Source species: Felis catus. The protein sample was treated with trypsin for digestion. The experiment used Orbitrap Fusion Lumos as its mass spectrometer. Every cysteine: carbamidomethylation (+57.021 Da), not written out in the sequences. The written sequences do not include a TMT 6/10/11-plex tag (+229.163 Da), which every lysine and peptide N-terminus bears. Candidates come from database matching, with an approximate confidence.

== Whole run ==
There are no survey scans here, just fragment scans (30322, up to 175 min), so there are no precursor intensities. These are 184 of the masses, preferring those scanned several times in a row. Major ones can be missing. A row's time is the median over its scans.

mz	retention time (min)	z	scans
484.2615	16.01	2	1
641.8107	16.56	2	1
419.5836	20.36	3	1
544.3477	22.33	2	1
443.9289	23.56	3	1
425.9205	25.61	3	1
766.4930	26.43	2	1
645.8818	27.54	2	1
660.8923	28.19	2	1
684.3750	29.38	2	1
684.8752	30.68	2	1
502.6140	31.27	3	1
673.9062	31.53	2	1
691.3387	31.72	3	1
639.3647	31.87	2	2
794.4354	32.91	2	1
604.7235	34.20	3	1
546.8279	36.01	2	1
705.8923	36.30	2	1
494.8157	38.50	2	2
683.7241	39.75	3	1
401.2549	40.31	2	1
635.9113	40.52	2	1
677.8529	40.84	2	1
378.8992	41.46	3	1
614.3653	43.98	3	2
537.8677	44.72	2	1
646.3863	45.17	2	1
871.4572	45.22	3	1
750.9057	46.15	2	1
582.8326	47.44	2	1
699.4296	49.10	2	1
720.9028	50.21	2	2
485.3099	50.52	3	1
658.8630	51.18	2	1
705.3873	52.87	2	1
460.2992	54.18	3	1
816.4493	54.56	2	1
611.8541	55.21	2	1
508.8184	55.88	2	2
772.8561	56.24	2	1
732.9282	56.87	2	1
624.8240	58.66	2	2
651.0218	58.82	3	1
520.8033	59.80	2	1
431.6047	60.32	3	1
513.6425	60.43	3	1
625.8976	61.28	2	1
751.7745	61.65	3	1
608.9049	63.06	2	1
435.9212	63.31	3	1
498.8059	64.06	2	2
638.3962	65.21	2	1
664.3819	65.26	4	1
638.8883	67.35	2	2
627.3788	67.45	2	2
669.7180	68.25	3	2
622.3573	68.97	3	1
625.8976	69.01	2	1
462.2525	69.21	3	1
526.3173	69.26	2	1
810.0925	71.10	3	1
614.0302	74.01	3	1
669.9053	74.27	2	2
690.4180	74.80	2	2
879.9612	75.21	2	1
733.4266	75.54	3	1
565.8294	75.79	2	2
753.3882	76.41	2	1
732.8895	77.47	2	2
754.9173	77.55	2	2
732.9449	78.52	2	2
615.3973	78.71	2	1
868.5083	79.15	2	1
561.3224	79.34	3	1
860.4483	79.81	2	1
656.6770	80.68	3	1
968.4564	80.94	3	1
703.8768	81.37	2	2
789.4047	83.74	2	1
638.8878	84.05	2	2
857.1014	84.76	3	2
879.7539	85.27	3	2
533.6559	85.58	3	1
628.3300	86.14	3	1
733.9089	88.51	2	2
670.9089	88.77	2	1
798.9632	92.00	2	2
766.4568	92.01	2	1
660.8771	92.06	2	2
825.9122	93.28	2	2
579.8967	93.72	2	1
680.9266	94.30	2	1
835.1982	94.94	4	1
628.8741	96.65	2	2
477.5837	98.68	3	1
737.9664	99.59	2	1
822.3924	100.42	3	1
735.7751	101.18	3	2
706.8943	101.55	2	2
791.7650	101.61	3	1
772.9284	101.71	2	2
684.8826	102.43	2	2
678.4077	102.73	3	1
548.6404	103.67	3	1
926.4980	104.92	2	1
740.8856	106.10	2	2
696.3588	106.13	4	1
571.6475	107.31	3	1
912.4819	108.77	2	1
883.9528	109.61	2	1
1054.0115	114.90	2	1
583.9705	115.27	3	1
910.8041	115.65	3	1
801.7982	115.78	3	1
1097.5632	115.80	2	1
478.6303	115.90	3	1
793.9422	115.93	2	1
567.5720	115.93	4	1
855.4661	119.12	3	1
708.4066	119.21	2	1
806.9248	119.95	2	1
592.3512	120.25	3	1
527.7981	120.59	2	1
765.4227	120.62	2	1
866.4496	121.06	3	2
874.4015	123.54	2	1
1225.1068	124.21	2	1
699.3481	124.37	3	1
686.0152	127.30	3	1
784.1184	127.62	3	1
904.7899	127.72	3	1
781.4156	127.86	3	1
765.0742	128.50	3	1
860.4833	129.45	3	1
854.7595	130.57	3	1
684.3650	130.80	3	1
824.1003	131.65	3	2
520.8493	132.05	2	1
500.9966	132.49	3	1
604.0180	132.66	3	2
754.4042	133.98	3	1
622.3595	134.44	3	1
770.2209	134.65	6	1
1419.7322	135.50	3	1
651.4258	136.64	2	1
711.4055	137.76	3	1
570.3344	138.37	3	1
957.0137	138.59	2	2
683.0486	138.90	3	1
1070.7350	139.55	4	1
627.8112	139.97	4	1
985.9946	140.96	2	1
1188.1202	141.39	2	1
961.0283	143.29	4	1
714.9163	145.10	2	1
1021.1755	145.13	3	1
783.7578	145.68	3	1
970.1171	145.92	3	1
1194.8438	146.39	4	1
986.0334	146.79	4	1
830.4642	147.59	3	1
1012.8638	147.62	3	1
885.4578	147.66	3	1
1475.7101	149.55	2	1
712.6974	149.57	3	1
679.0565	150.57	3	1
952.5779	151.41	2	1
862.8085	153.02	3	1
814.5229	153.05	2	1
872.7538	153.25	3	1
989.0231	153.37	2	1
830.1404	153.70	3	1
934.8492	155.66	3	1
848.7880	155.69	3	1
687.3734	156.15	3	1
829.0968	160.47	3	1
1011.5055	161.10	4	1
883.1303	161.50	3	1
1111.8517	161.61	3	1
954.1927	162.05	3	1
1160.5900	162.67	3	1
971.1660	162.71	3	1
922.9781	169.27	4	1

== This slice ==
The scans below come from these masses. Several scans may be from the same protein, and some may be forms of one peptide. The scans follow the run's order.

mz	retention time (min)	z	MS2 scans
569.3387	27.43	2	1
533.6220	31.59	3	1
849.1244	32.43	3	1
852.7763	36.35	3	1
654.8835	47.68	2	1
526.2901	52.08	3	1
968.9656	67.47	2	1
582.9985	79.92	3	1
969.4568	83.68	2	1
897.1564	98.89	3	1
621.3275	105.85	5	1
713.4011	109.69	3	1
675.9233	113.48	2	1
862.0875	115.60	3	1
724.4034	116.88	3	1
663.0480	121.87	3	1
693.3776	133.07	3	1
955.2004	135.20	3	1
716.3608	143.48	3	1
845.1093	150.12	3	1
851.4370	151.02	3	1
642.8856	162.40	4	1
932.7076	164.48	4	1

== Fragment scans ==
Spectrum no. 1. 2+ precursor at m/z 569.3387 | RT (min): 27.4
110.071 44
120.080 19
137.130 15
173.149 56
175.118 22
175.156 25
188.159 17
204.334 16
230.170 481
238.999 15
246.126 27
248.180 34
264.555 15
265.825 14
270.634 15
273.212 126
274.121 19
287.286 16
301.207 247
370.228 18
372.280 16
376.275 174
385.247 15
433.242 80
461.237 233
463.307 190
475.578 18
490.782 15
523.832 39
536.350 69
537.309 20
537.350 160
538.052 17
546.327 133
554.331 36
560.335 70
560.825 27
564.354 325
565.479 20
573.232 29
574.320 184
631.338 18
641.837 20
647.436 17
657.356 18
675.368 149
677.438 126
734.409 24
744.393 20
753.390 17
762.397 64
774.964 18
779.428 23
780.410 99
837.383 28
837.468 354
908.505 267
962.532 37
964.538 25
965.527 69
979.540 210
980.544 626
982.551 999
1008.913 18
Identified fragments:
* 376.275 = y1
* 564.354 = y3
* 677.438 = y4
* 574.320 = b4
* 631.338 = b5
* 762.397 = b6
* 546.327 = y3-H2O
* 744.393 = b6-H2O
* 734.409 = a6
* 560.335 = precursor-H2O 2+
* 560.825 = precursor-NH3 2+
* 230.170 = cleaved tag
Match: SSGLGMK, firm

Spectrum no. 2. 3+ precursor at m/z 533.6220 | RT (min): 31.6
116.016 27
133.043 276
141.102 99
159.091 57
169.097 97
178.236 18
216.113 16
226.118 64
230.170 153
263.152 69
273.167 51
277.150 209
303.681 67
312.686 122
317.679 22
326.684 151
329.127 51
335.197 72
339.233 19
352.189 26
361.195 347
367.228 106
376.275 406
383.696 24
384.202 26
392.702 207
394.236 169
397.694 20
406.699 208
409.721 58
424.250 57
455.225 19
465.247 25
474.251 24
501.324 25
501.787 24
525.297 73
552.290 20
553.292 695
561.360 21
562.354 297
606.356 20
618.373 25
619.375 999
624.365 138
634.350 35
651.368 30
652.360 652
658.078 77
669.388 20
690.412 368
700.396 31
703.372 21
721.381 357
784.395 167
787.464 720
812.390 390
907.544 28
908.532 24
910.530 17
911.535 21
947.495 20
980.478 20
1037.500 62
Identified fragments:
* 376.275 = y1
* 947.495 = b7
* 317.679 = y3-H2O 2+
* 367.228 = y4-H2O 2+
* 230.170 = cleaved tag
Match: MEAESAVFEK, tentative

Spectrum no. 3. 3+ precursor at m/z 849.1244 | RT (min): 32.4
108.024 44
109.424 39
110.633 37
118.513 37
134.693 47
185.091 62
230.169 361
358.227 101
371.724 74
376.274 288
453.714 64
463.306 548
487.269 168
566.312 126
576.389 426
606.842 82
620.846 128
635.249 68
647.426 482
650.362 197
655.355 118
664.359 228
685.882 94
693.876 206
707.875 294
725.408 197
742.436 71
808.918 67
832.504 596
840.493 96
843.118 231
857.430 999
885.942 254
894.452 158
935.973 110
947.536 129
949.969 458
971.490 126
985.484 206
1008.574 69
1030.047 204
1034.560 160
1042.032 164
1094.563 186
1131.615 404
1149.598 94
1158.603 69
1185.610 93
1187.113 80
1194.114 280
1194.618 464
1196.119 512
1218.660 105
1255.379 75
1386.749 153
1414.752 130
Identified fragments:
* 376.274 = y1
* 463.306 = y2
* 576.389 = y3
* 647.426 = y4
* 832.504 = y6
* 947.536 = y7
* 1034.560 = y8
* 1131.615 = y9
* 566.312 = y9 2+
* 1030.047 = y18 2+
* 1094.563 = y19 2+
* 358.227 = b1
* 487.269 = b2
* 742.436 = b4
* 371.724 = b4 2+
* 620.846 = b9 2+
* 664.359 = b10 2+
* 1414.752 = b11
* 707.875 = b11 2+
* 857.430 = b14 2+
* 885.942 = b15 2+
* 949.969 = b16 2+
* 985.484 = b17 2+
* 1042.032 = b18 2+
* 725.408 = b4-NH3
* 655.355 = b10-H2O 2+
* 1386.749 = a11
* 843.118 = precursor-H2O 3+
* 185.091 = int. PS
* 230.169 = cleaved tag
Match: QEVRPSVTNSSPSDGQALSK, firm

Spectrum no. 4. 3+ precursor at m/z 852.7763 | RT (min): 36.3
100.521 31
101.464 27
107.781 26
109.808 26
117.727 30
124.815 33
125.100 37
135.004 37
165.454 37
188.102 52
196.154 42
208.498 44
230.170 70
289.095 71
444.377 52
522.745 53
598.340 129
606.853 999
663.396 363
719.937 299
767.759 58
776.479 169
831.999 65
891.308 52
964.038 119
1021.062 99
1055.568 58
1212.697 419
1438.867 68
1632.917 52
Identified fragments:
* 598.340 = b8-H2O 2+
* 230.170 = cleaved tag
Match: YGRHPLMELPLMINPTGCAR at M+1, tentative or YGRHPLMELPLMIN[Deamidated]PTGCAR, speculative or QVRADRALYLMCTVPAFCR, speculative

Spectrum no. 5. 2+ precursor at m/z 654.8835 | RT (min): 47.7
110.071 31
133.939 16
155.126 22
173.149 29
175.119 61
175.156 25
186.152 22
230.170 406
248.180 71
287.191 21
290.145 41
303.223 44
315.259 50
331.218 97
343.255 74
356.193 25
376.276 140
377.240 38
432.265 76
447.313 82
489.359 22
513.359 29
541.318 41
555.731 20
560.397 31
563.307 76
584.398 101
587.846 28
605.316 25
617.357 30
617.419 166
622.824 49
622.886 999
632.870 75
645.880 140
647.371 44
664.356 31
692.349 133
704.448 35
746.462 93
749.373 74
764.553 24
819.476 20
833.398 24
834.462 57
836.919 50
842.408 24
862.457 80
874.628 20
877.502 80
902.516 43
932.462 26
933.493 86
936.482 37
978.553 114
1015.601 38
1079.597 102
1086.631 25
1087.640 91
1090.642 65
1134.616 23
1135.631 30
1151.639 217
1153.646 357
Identified fragments:
* 376.276 = y1
* 447.313 = y2
* 560.397 = y3
* 617.419 = y4
* 746.462 = y5
* 877.502 = y6
* 978.553 = y7
* 331.218 = b1
* 432.265 = b2
* 563.307 = b3
* 692.349 = b4
* 749.373 = b5
* 862.457 = b6
* 933.493 = b7
* 303.223 = a1
* 664.356 = a4
* 834.462 = a6
* 645.880 = precursor-H2O 2+
* 230.170 = cleaved tag
Match: TTMEGLAK, firm

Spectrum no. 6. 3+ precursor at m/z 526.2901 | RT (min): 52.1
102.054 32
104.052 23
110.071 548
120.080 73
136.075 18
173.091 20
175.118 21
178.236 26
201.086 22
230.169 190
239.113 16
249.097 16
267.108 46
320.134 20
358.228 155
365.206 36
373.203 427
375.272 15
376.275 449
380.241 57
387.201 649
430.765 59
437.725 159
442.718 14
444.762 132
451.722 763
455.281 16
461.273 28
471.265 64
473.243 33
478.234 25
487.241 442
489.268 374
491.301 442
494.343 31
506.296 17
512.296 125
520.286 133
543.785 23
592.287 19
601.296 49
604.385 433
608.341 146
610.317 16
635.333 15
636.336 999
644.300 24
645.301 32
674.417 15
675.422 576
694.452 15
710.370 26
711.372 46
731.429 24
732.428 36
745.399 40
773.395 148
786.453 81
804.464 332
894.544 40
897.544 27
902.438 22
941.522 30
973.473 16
Identified fragments:
* 376.275 = y1
* 491.301 = y2
* 604.385 = y3
* 675.422 = y4
* 804.464 = y5
* 941.522 = y6
* 471.265 = y6 2+
* 610.317 = y8 2+
* 358.228 = b1
* 489.268 = b2
* 636.336 = b3
* 773.395 = b4
* 387.201 = b4 2+
* 902.438 = b5
* 451.722 = b5 2+
* 973.473 = b6
* 487.241 = b6 2+
* 543.785 = b7 2+
* 601.296 = b8 2+
* 786.453 = y5-H2O
* 442.718 = b5-H2O 2+
* 478.234 = b6-H2O 2+
* 592.287 = b8-H2O 2+
* 461.273 = a2
* 608.341 = a3
* 745.399 = a4
* 520.286 = precursor-H2O 3+
* 173.091 = int. EA-CO
* 201.086 = int. EA
* 239.113 = int. HE-CO
* 249.097 = int. HE-H2O
* 267.108 = int. HE
* 102.054 = imm E
* 104.052 = imm M
* 110.071 = imm H
* 120.080 = imm F
* 230.169 = cleaved tag
Match: QMFHEALDK, firm

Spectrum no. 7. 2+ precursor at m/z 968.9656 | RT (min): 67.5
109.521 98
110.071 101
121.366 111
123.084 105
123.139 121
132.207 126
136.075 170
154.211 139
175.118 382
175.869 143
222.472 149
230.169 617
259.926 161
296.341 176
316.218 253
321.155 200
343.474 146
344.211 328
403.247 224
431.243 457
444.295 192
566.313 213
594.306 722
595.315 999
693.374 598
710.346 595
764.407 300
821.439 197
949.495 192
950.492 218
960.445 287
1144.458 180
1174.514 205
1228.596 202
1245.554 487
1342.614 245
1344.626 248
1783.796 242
Identified fragments:
* 175.118 = y1
* 595.315 = y5
* 710.346 = y6
* 344.211 = b1
* 431.243 = b2
* 594.306 = b3
* 693.374 = b4
* 764.407 = b5
* 821.439 = b6
* 949.495 = b7
* 1342.614 = b10
* 321.155 = y2-NH3
* 316.218 = a1
* 403.247 = a2
* 566.313 = a3
* 960.445 = precursor-NH3 2+
* 136.075 = imm Y
* 230.169 = cleaved tag
* 950.492 = b7 M+1
Match: NSYVAGQYDDVASYR, firm

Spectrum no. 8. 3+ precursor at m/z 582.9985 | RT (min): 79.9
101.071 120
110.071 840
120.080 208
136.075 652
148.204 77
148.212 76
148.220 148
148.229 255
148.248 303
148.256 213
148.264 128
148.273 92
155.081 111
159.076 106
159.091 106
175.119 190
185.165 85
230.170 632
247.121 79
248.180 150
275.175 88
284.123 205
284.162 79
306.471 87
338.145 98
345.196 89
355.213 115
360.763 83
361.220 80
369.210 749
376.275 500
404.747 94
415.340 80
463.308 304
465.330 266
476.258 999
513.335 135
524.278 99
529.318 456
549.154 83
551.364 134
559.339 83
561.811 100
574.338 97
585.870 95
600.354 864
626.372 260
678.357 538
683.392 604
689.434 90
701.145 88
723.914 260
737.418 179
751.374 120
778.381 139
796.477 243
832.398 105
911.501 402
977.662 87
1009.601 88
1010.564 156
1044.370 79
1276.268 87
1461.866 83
Identified fragments:
* 376.275 = y1
* 463.308 = y2
* 626.372 = y3
* 683.392 = y4
* 796.477 = y5
* 911.501 = y6
* 1010.564 = y7
* 529.318 = b3
* 600.354 = b4
* 737.418 = b5
* 369.210 = b5 2+
* 476.258 = b7 2+
* 110.071 = imm H
* 136.075 = imm Y
* 230.170 = cleaved tag
Match: ALN[Deamidated]AHVDLGYSK, firm

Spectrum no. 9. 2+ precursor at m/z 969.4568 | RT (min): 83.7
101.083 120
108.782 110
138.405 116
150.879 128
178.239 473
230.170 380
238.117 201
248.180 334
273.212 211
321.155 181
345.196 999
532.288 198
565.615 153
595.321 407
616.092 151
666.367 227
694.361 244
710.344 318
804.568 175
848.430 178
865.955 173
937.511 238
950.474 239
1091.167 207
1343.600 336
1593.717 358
Against scan 7, this peptide measures about 0.98 Da heavier. Shared peaks include scan 7's y5 and y6. Moved by the same mass: that scan's b1 to 345.196, b4 to 694.361, b7 to 950.474, b10 to 1343.600.
Identified fragments:
* 595.321 = y5
* 710.344 = y6
* 1593.717 = y14
* 345.196 = b1
* 694.361 = b4
* 950.474 = b7
* 1343.600 = b10
* 321.155 = y2-NH3
* 666.367 = a4
* 230.170 = cleaved tag
Match: N[Deamidated]SYVAGQYDDVASYR, good

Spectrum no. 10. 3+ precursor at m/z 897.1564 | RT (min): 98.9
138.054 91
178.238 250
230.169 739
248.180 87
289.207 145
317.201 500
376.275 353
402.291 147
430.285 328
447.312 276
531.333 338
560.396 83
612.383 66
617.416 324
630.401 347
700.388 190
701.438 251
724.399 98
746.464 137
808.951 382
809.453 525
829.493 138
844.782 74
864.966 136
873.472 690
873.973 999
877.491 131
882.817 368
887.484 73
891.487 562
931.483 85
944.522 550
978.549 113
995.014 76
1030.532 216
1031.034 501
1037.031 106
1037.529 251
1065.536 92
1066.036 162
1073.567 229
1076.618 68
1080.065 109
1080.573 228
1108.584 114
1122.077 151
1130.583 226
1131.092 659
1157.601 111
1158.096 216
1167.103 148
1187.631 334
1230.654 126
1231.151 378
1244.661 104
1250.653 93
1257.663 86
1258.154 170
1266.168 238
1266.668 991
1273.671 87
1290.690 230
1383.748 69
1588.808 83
Compared with scan 5, this peptide measures about 1380.69 Da heavier. The peaks in common include that scan's y1, y2, y3, y4, y5, y6 and y7.
Identified fragments:
* 376.275 = y1
* 447.312 = y2
* 560.396 = y3
* 617.416 = y4
* 746.464 = y5
* 877.491 = y6
* 978.549 = y7
* 1290.690 = y10
* 808.951 = y13 2+
* 873.472 = y14 2+
* 995.014 = y16 2+
* 1030.532 = y17 2+
* 1080.065 = y18 2+
* 317.201 = b1
* 430.285 = b2
* 531.333 = b3
* 630.401 = b4
* 701.438 = b5
* 829.493 = b6
* 944.522 = b7
* 1073.567 = b8
* 1130.583 = b9
* 700.388 = b11 2+
* 1037.031 = b17 2+
* 1065.536 = b18 2+
* 1122.077 = b19 2+
* 1157.601 = b20 2+
* 1273.671 = y10-NH3
* 864.966 = y14-NH3 2+
* 289.207 = a1
* 402.291 = a2
* 891.487 = precursor-NH3 3+
* 230.169 = cleaved tag
* 809.453 = y13 2+ M+1
* 873.973 = y14 2+ M+1
* 1031.034 = y17 2+ M+1
* 1037.529 = b17 2+ M+1
* 1066.036 = b18 2+ M+1
* 1080.573 = y18 2+ M+1
* 1158.096 = b20 2+ M+1
Match: SITVAQDEGIRPNTTMEGLAK, firm

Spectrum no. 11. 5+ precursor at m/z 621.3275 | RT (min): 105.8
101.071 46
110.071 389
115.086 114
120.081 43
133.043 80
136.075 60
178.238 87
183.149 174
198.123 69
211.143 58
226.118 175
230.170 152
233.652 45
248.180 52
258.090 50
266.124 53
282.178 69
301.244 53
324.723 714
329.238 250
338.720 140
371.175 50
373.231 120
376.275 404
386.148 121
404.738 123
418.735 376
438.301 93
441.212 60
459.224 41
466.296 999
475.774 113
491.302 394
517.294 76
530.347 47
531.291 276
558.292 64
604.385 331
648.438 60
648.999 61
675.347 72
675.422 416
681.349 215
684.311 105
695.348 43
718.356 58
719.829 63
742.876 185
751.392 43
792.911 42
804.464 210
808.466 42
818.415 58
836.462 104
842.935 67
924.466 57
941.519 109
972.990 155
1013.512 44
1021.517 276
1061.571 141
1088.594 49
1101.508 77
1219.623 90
Relative to scan 6, this peptide measures about 1525.75 Da heavier. Recurring here: that scan's y1, y2, y3, y4, y5 and y6.
Identified fragments:
* 376.275 = y1
* 491.302 = y2
* 604.385 = y3
* 675.422 = y4
* 804.464 = y5
* 941.519 = y6
* 1088.594 = y7
* 1219.623 = y8
* 742.876 = y10 2+
* 842.935 = y12 2+
* 924.466 = y13 2+
* 972.990 = y14 2+
* 648.999 = y14 3+
* 1021.517 = y15 2+
* 681.349 = y15 3+
* 329.238 = b1
* 466.296 = b2
* 233.652 = b2 2+
* 282.178 = b3 2+
* 338.720 = b4 2+
* 836.462 = b5
* 418.735 = b5 2+
* 1061.571 = b7
* 531.291 = b7 2+
* 751.392 = b11-H2O 2+
* 301.244 = a1
* 438.301 = a2
* 808.466 = a5
* 183.149 = int. PI-CO
* 198.123 = int. PQ-CO
* 211.143 = int. PI
* 226.118 = int. PQ
* 258.090 = int. CP
* 266.124 = int. HQ
* 371.175 = int. PIC
* 386.148 = int. CPQ
* 459.224 = int. PPYT
* 558.292 = int. PPYTV
* 695.348 = int. PPYTVH
* 101.071 = imm Q
* 110.071 = imm H
* 120.081 = imm F
* 133.043 = imm C(cam)
* 136.075 = imm Y
* 230.170 = cleaved tag
Match: VHPICPQPPYTVHQMFHEALDK, firm

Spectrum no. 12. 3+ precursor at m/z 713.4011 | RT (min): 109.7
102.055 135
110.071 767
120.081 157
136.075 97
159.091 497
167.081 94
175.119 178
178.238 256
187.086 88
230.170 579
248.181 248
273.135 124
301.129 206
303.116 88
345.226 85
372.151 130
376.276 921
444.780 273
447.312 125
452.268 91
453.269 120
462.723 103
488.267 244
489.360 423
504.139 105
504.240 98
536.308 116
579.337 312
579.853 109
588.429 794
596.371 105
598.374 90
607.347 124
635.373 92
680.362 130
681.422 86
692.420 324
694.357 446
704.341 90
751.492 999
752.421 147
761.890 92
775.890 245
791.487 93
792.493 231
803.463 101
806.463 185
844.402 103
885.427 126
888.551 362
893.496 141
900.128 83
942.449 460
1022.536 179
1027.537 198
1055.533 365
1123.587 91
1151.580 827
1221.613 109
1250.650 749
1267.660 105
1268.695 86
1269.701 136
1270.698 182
Identified fragments:
* 376.276 = y1
* 489.360 = y2
* 588.429 = y3
* 751.492 = y4
* 888.551 = y5
* 444.780 = y5 2+
* 579.337 = b3
* 692.420 = b4
* 806.463 = b5
* 893.496 = b6
* 1022.536 = b7
* 1151.580 = b8
* 1250.650 = b9
* 694.357 = b10 2+
* 775.890 = b11 2+
* 452.268 = a2
* 1123.587 = a8
* 273.135 = int. HY-CO
* 301.129 = int. HY
* 102.055 = imm E
* 110.071 = imm H
* 136.075 = imm Y
* 230.170 = cleaved tag
Match: YSVLNSEEVHYVIK, firm

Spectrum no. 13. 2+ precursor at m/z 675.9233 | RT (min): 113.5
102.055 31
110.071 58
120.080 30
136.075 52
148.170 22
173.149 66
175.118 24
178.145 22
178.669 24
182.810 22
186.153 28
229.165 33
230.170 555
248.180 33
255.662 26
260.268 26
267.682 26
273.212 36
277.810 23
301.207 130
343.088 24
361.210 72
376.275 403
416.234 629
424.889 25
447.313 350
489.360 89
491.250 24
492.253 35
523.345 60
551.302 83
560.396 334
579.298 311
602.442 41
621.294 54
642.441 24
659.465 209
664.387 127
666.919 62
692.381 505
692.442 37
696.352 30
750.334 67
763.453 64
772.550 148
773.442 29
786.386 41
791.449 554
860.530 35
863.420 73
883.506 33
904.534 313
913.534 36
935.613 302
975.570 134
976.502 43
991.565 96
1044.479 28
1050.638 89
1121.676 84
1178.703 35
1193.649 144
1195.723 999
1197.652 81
Identified fragments:
* 376.275 = y1
* 447.313 = y2
* 560.396 = y3
* 659.465 = y4
* 772.550 = y5
* 935.613 = y6
* 1050.638 = y7
* 301.207 = b1
* 416.234 = b2
* 579.298 = b3
* 692.381 = b4
* 791.449 = b5
* 904.534 = b6
* 975.570 = b7
* 642.441 = y4-NH3
* 773.442 = b5-H2O
* 273.212 = a1
* 551.302 = a3
* 664.387 = a4
* 763.453 = a5
* 666.919 = precursor-H2O 2+
* 491.250 = int. DYLV
* 136.075 = imm Y
* 230.170 = cleaved tag
Match: ADYLVLAK, firm

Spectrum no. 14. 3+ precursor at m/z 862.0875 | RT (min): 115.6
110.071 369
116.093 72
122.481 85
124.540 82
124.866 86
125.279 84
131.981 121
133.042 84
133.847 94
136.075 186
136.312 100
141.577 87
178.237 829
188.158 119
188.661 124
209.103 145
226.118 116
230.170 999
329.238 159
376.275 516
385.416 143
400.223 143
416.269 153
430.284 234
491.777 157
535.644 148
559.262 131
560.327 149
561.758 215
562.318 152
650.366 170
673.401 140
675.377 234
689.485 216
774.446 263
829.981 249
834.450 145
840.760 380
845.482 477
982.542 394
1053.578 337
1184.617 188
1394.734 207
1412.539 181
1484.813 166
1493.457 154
Identified fragments:
* 675.377 = y6
* 774.446 = y7
* 845.482 = y8
* 982.542 = y9
* 491.777 = y9 2+
* 1053.578 = y10
* 1184.617 = y11
* 430.284 = b2
* 650.366 = b4
* 840.760 = precursor-CH4SO 3+
* 400.223 = int. AVTQ
* 110.071 = imm H
* 133.042 = imm C(cam)
* 136.075 = imm Y
* 230.170 = cleaved tag
Match: TVYGGGCSEM[Oxidation]LMAHAVTQLASR, good

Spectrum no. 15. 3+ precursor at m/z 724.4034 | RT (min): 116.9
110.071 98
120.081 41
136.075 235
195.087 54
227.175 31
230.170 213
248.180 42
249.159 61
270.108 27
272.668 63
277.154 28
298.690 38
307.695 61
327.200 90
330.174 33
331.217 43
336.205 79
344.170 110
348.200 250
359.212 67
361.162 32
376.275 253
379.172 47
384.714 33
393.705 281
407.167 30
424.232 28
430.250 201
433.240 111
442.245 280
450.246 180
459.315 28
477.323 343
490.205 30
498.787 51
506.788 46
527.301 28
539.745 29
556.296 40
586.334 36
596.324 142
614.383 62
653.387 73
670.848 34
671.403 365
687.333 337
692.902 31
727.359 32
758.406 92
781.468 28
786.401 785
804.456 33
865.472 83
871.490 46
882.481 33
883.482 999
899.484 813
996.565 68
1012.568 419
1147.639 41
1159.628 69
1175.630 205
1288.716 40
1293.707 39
Identified fragments:
* 376.275 = y1
* 477.323 = y2
* 614.383 = y3
* 307.695 = y3 2+
* 671.403 = y4
* 336.205 = y4 2+
* 883.482 = y6
* 442.245 = y6 2+
* 996.565 = y7
* 498.787 = y7 2+
* 1159.628 = y8
* 359.212 = b1
* 430.250 = b2
* 527.301 = b3
* 687.333 = b4
* 786.401 = b5
* 899.484 = b6
* 1012.568 = b7
* 1175.630 = b8
* 1288.716 = b9
* 459.315 = y2-H2O
* 298.690 = y3-H2O 2+
* 653.387 = y4-H2O
* 327.200 = y4-H2O 2+
* 384.714 = y5-H2O 2+
* 865.472 = y6-H2O
* 433.240 = y6-H2O 2+
* 331.217 = a1
* 758.406 = a5
* 871.490 = a6
* 1147.639 = a8
* 195.087 = int. GH
* 227.175 = int. LI
* 249.159 = int. IY-CO
* 270.108 = int. PDG
* 277.154 = int. IY
* 407.167 = int. PDGH
* 110.071 = imm H
* 136.075 = imm Y
* 230.170 = cleaved tag
Match: EAPCVLIYIPDGHTK, firm

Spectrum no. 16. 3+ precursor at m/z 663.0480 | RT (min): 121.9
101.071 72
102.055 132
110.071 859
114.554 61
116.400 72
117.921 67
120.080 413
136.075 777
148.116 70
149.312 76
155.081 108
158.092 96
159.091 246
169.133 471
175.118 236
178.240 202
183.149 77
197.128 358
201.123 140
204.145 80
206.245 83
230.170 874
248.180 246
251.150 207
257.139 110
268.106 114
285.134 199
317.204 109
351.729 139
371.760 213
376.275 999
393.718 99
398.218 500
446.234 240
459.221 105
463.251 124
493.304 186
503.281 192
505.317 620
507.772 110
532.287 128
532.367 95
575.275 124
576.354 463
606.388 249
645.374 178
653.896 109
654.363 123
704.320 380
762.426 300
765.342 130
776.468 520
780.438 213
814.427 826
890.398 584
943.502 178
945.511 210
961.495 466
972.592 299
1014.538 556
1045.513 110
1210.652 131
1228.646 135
Identified fragments:
* 376.275 = y1
* 532.367 = y2
* 505.317 = b3
* 576.354 = b4
* 814.427 = b8-H2O
* 120.080 = imm F
* 230.170 = cleaved tag
Match: AGFAGAAGGPGPAATARK at M+1, tentative or RDLVGHGAFAVVFRGR at M+1, speculative

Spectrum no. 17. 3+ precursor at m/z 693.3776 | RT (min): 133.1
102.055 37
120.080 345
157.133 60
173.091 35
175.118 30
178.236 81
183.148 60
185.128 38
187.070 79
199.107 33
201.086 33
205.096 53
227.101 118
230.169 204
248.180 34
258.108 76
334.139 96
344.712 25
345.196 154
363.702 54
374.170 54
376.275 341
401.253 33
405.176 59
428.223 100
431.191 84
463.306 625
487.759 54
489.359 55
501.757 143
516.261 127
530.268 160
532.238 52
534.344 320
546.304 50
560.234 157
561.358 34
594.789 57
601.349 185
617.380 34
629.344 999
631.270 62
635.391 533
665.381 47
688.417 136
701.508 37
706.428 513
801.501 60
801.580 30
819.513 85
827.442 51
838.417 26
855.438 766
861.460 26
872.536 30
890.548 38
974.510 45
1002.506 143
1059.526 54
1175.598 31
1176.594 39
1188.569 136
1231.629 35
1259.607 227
Identified fragments:
* 376.275 = y1
* 463.306 = y2
* 534.344 = y3
* 635.391 = y4
* 706.428 = y5
* 819.513 = y6
* 890.548 = y7
* 345.196 = b1
* 516.261 = b3
* 629.344 = b4
* 855.438 = b6
* 1002.506 = b7
* 1059.526 = b8
* 1188.569 = b9
* 1259.607 = b10
* 617.380 = y4-H2O
* 688.417 = y5-H2O
* 344.712 = y5-H2O 2+
* 801.501 = y6-H2O
* 401.253 = y6-H2O 2+
* 872.536 = y7-H2O
* 838.417 = b6-NH3
* 601.349 = a4
* 827.442 = a6
* 974.510 = a7
* 1231.629 = a10
* 157.133 = int. AI-CO
* 173.091 = int. AT
* 185.128 = int. AI
* 187.070 = int. GE
* 199.107 = int. PE-CO
* 201.086 = int. EA
* 205.096 = int. FG
* 227.101 = int. PE
* 258.108 = int. GEA
* 334.139 = int. EFG
* 374.170 = int. PEF
* 405.176 = int. FGEA
* 431.191 = int. PEFG
* 560.234 = int. PEFGE
* 631.270 = int. PEFGEA
* 102.055 = imm E
* 120.080 = imm F
* 230.169 = cleaved tag
Match: N[Deamidated]GNLPEFGEAIATASK, firm

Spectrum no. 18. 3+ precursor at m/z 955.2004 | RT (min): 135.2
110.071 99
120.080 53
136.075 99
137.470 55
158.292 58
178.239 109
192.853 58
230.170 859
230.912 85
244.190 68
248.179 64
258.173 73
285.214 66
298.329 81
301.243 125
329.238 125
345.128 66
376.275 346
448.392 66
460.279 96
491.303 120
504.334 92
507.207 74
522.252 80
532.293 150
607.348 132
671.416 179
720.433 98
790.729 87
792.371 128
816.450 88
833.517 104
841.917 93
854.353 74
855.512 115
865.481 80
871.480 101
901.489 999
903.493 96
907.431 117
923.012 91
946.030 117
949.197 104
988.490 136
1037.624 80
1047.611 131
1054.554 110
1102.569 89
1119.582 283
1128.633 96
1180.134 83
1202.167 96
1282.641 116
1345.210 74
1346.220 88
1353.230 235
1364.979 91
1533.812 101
Identified fragments:
* 376.275 = y1
* 504.334 = y2
* 871.480 = y5
* 671.416 = y7 2+
* 1128.633 = y15 2+
* 1202.167 = y16 2+
* 329.238 = b1
* 460.279 = b2
* 607.348 = b3
* 720.433 = b4
* 833.517 = b5
* 1047.611 = b7
* 1180.134 = b16 2+
* 301.243 = a1
* 949.197 = precursor-NH3 3+
* 110.071 = imm H
* 120.080 = imm F
* 230.170 = cleaved tag
Match: VMFLLVDEETDKLHTEQK at M+1, firm

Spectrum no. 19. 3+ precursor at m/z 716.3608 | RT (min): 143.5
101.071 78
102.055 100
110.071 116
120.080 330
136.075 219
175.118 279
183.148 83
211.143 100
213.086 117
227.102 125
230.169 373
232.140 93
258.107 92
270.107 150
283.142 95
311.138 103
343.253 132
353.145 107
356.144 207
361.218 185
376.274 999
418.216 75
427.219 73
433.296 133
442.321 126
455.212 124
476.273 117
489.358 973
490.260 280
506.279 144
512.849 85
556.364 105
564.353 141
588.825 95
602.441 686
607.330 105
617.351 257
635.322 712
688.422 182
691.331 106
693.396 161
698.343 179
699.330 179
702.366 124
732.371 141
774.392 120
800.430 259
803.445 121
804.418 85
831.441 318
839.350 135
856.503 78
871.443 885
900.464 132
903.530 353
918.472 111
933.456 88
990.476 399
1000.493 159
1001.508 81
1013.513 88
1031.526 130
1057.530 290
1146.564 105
Identified fragments:
* 175.118 = y1
* 232.140 = y2
* 418.216 = y3
* 691.331 = y5
* 804.418 = y6
* 933.456 = y7
* 990.476 = y8
* 1146.564 = y10
* 343.253 = b1
* 442.321 = b2
* 556.364 = b3
* 800.430 = b5
* 1057.530 = b8
* 258.107 = int. AEG
* 102.055 = imm E
* 230.169 = cleaved tag
Match: LVNEDAEGVGEICLWGR at M+1, good

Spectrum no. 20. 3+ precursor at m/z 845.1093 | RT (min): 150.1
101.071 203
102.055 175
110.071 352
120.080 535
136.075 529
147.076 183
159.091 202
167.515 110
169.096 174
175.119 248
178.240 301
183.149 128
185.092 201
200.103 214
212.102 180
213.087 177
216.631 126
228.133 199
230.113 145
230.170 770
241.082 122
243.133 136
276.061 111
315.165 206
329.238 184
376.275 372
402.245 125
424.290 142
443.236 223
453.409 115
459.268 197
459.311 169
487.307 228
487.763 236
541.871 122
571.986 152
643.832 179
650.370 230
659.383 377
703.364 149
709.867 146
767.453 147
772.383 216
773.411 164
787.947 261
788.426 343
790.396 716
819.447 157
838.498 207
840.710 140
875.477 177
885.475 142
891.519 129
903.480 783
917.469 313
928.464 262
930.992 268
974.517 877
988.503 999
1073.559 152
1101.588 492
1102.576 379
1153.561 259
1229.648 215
Identified fragments:
* 175.119 = y1
* 402.245 = y3
* 459.268 = y4
* 659.383 = y6
* 788.426 = y7
* 917.469 = y8
* 988.503 = y9
* 1101.588 = y10
* 1229.648 = y11
* 329.238 = b1
* 703.364 = b4
* 790.396 = b5
* 903.480 = b6
* 974.517 = b7
* 1102.576 = b8
* 772.383 = b5-H2O
* 885.475 = b6-H2O
* 875.477 = a6
* 200.103 = int. AQ
* 212.102 = int. QT-H2O
* 228.133 = int. NI
* 230.113 = int. QT
* 101.071 = imm Q
* 102.055 = imm E
* 230.170 = cleaved tag
Match: VMQDSLAQTTQLAEESIGNIR, firm

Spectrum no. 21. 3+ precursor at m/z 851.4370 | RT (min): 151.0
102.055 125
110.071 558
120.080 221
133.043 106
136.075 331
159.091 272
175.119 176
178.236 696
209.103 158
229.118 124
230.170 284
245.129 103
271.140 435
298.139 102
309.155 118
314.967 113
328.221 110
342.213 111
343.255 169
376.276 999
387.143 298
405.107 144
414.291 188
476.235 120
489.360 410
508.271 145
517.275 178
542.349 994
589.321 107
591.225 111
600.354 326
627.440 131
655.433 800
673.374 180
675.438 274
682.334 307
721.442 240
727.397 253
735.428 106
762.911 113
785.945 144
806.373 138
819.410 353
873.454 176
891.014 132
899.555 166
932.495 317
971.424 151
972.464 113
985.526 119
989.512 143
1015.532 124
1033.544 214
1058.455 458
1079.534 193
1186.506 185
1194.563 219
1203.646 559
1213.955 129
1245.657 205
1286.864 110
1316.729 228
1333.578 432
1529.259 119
Identified fragments:
* 376.276 = y1
* 489.360 = y2
* 675.438 = y3
* 1079.534 = y6
* 1194.563 = y7
* 343.255 = b1
* 414.291 = b2
* 542.349 = b3
* 655.433 = b4
* 899.555 = b6
* 1245.657 = b9
* 627.440 = a4
* 405.107 = int. DCE
* 591.225 = int. PFCGE
* 102.055 = imm E
* 120.080 = imm F
* 133.043 = imm C(cam)
* 159.091 = imm W
* 230.170 = cleaved tag
Match: IAQIPFCGEIDCEDWIK, firm

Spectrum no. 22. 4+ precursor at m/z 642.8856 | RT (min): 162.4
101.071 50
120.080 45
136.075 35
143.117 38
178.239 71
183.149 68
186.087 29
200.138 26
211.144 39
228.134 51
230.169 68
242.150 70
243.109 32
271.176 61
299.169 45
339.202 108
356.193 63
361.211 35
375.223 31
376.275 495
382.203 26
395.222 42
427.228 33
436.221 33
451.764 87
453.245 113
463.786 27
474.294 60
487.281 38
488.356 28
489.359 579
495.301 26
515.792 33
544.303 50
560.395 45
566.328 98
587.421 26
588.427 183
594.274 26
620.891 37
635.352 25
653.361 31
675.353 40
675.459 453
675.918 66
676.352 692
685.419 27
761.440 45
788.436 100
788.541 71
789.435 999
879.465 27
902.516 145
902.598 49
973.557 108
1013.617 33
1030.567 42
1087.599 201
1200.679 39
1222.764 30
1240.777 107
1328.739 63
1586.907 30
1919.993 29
Identified fragments:
* 376.275 = y1
* 489.359 = y2
* 588.427 = y3
* 675.459 = y4
* 788.541 = y5
* 1240.777 = y9
* 620.891 = y9 2+
* 361.211 = b1
* 474.294 = b2
* 676.352 = b4
* 789.435 = b5
* 902.516 = b6
* 973.557 = b7
* 1087.599 = b9
* 1200.679 = b10
* 1328.739 = b11
* 1013.617 = y7-NH3
* 1222.764 = y9-H2O
* 675.918 = y10-H2O 2+
* 761.440 = a5
* 183.149 = int. PL-CO
* 186.087 = int. AGG
* 200.138 = int. NL-CO
* 211.144 = int. PL
* 228.134 = int. NL
* 242.150 = int. IQ
* 243.109 = int. QN
* 299.169 = int. GIQ
* 339.202 = int. IQP
* 356.193 = int. LQN
* 453.245 = int. PLQN
* 566.328 = int. PLQNL
* 653.361 = int. PLQNLS
* 101.071 = imm Q
* 230.169 = cleaved tag
Match: MISDLIAGGIQPLQNLSVLK, firm

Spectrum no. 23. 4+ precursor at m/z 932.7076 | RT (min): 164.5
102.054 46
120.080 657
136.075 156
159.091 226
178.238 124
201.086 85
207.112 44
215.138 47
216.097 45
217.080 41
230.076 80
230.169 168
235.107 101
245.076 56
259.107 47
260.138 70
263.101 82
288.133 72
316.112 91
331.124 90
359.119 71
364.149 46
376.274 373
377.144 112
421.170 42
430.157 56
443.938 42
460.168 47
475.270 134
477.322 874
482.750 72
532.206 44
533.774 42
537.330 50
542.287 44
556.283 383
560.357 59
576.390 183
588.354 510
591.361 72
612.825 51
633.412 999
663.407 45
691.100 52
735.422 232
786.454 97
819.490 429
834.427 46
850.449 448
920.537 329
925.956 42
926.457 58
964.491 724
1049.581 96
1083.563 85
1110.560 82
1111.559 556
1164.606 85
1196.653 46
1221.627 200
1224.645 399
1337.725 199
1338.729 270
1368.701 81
Identified fragments:
* 376.274 = y1
* 477.322 = y2
* 576.390 = y3
* 633.412 = y4
* 819.490 = y5
* 920.537 = y6
* 1049.581 = y7
* 1164.606 = y8
* 1221.627 = y9
* 1368.701 = y10
* 475.270 = b3
* 588.354 = b4
* 735.422 = b5
* 850.449 = b6
* 964.491 = b7
* 1111.559 = b8
* 1224.645 = b9
* 1337.725 = b10
* 560.357 = a4
* 1083.563 = a8
* 1196.653 = a9
* 201.086 = int. EA
* 207.112 = int. AY-CO
* 215.138 = int. TI
* 216.097 = int. TN
* 217.080 = int. DE-CO
* 230.076 = int. DN
* 235.107 = int. AY
* 245.076 = int. DE
* 260.138 = int. TW-CO
* 263.101 = int. FD
* 288.133 = int. TW
* 316.112 = int. DEA
* 331.124 = int. TND
* 359.119 = int. NDE
* 364.149 = int. EAY
* 377.144 = int. FDN
* 430.157 = int. NDEA
* 460.168 = int. TNDE
* 532.206 = int. N[Deamidated]ETW
* 102.054 = imm E
* 120.080 = imm F
* 136.075 = imm Y
* 159.091 = imm W
* 230.169 = cleaved tag
* 1338.729 = b10 M+1
Match: SGTIFDNFLITNDEAYAEEFGN[Deamidated]ETWGVTK, firm

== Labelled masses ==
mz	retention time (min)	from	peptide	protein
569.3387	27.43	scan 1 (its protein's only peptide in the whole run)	SSGLGMK	PROM1 (rests on one peptide)
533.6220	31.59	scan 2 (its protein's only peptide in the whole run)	MEAESAVFEK (uncertain)	PTGES2, if the peptide is right (rests on one peptide)
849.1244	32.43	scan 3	QEVRPSVTNSSPSDGQALSK	ACSBG1
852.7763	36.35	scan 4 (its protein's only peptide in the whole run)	YGRHPLMELPLMINPTGCAR at M+1 (only a guess)	KMT2D, if the peptide is right (rests on one peptide)
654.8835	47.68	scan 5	TTMEGLAK	ACAA1
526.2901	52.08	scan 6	QMFHEALDK	ACSBG1
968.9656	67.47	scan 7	NSYVAGQYDDVASYR	G6PD
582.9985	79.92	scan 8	ALN[Deamidated]AHVDLGYSK	NIPSNAP3B
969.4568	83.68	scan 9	N[Deamidated]SYVAGQYDDVASYR	G6PD
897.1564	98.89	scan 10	SITVAQDEGIRPNTTMEGLAK	ACAA1
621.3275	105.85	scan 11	VHPICPQPPYTVHQMFHEALDK	ACSBG1
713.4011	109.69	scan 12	YSVLNSEEVHYVIK	GNPAT
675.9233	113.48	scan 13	ADYLVLAK	ACSBG1
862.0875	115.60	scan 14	TVYGGGCSEM[Oxidation]LMAHAVTQLASR	CCT2
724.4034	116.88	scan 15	EAPCVLIYIPDGHTK	EPRS1
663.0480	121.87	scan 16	AGFAGAAGGPGPAATARK at M+1 (uncertain)	PTGES2, if the peptide is right
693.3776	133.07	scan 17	N[Deamidated]GNLPEFGEAIATASK	TLN1
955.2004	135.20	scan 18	VMFLLVDEETDKLHTEQK at M+1	PDZK1
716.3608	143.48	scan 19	LVNEDAEGVGEICLWGR at M+1	ACSBG1
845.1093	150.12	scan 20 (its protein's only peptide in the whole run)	VMQDSLAQTTQLAEESIGNIR	ABCB10 (rests on one peptide)
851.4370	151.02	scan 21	IAQIPFCGEIDCEDWIK	EPRS1
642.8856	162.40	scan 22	MISDLIAGGIQPLQNLSVLK	GSTZ1
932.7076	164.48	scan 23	SGTIFDNFLITNDEAYAEEFGN[Deamidated]ETWGVTK	CALR

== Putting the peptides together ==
- Scans 3, 6, 11, 13 and 19: 5 peptides of Long-chain-fatty-acid--CoA ligase ACSBG1 (ACSBG1, A0ABI7Z3X1). These scans cover residues 103-122, 162-183, 496-503 and 575-591 of its 792 residues.
- Scans 5 and 10: 2 peptides of Acetyl-CoA acyltransferase 1 (ACAA1, A0ABI7WP67). These scans cover residues 241-261 of its 426 residues.
- Scans 15 and 21: 2 peptides of Glutamate--tRNA ligase (EPRS1, A0ABI7W2Q3). These scans cover residues 701-715 and 1448-1464 of its 1576 residues.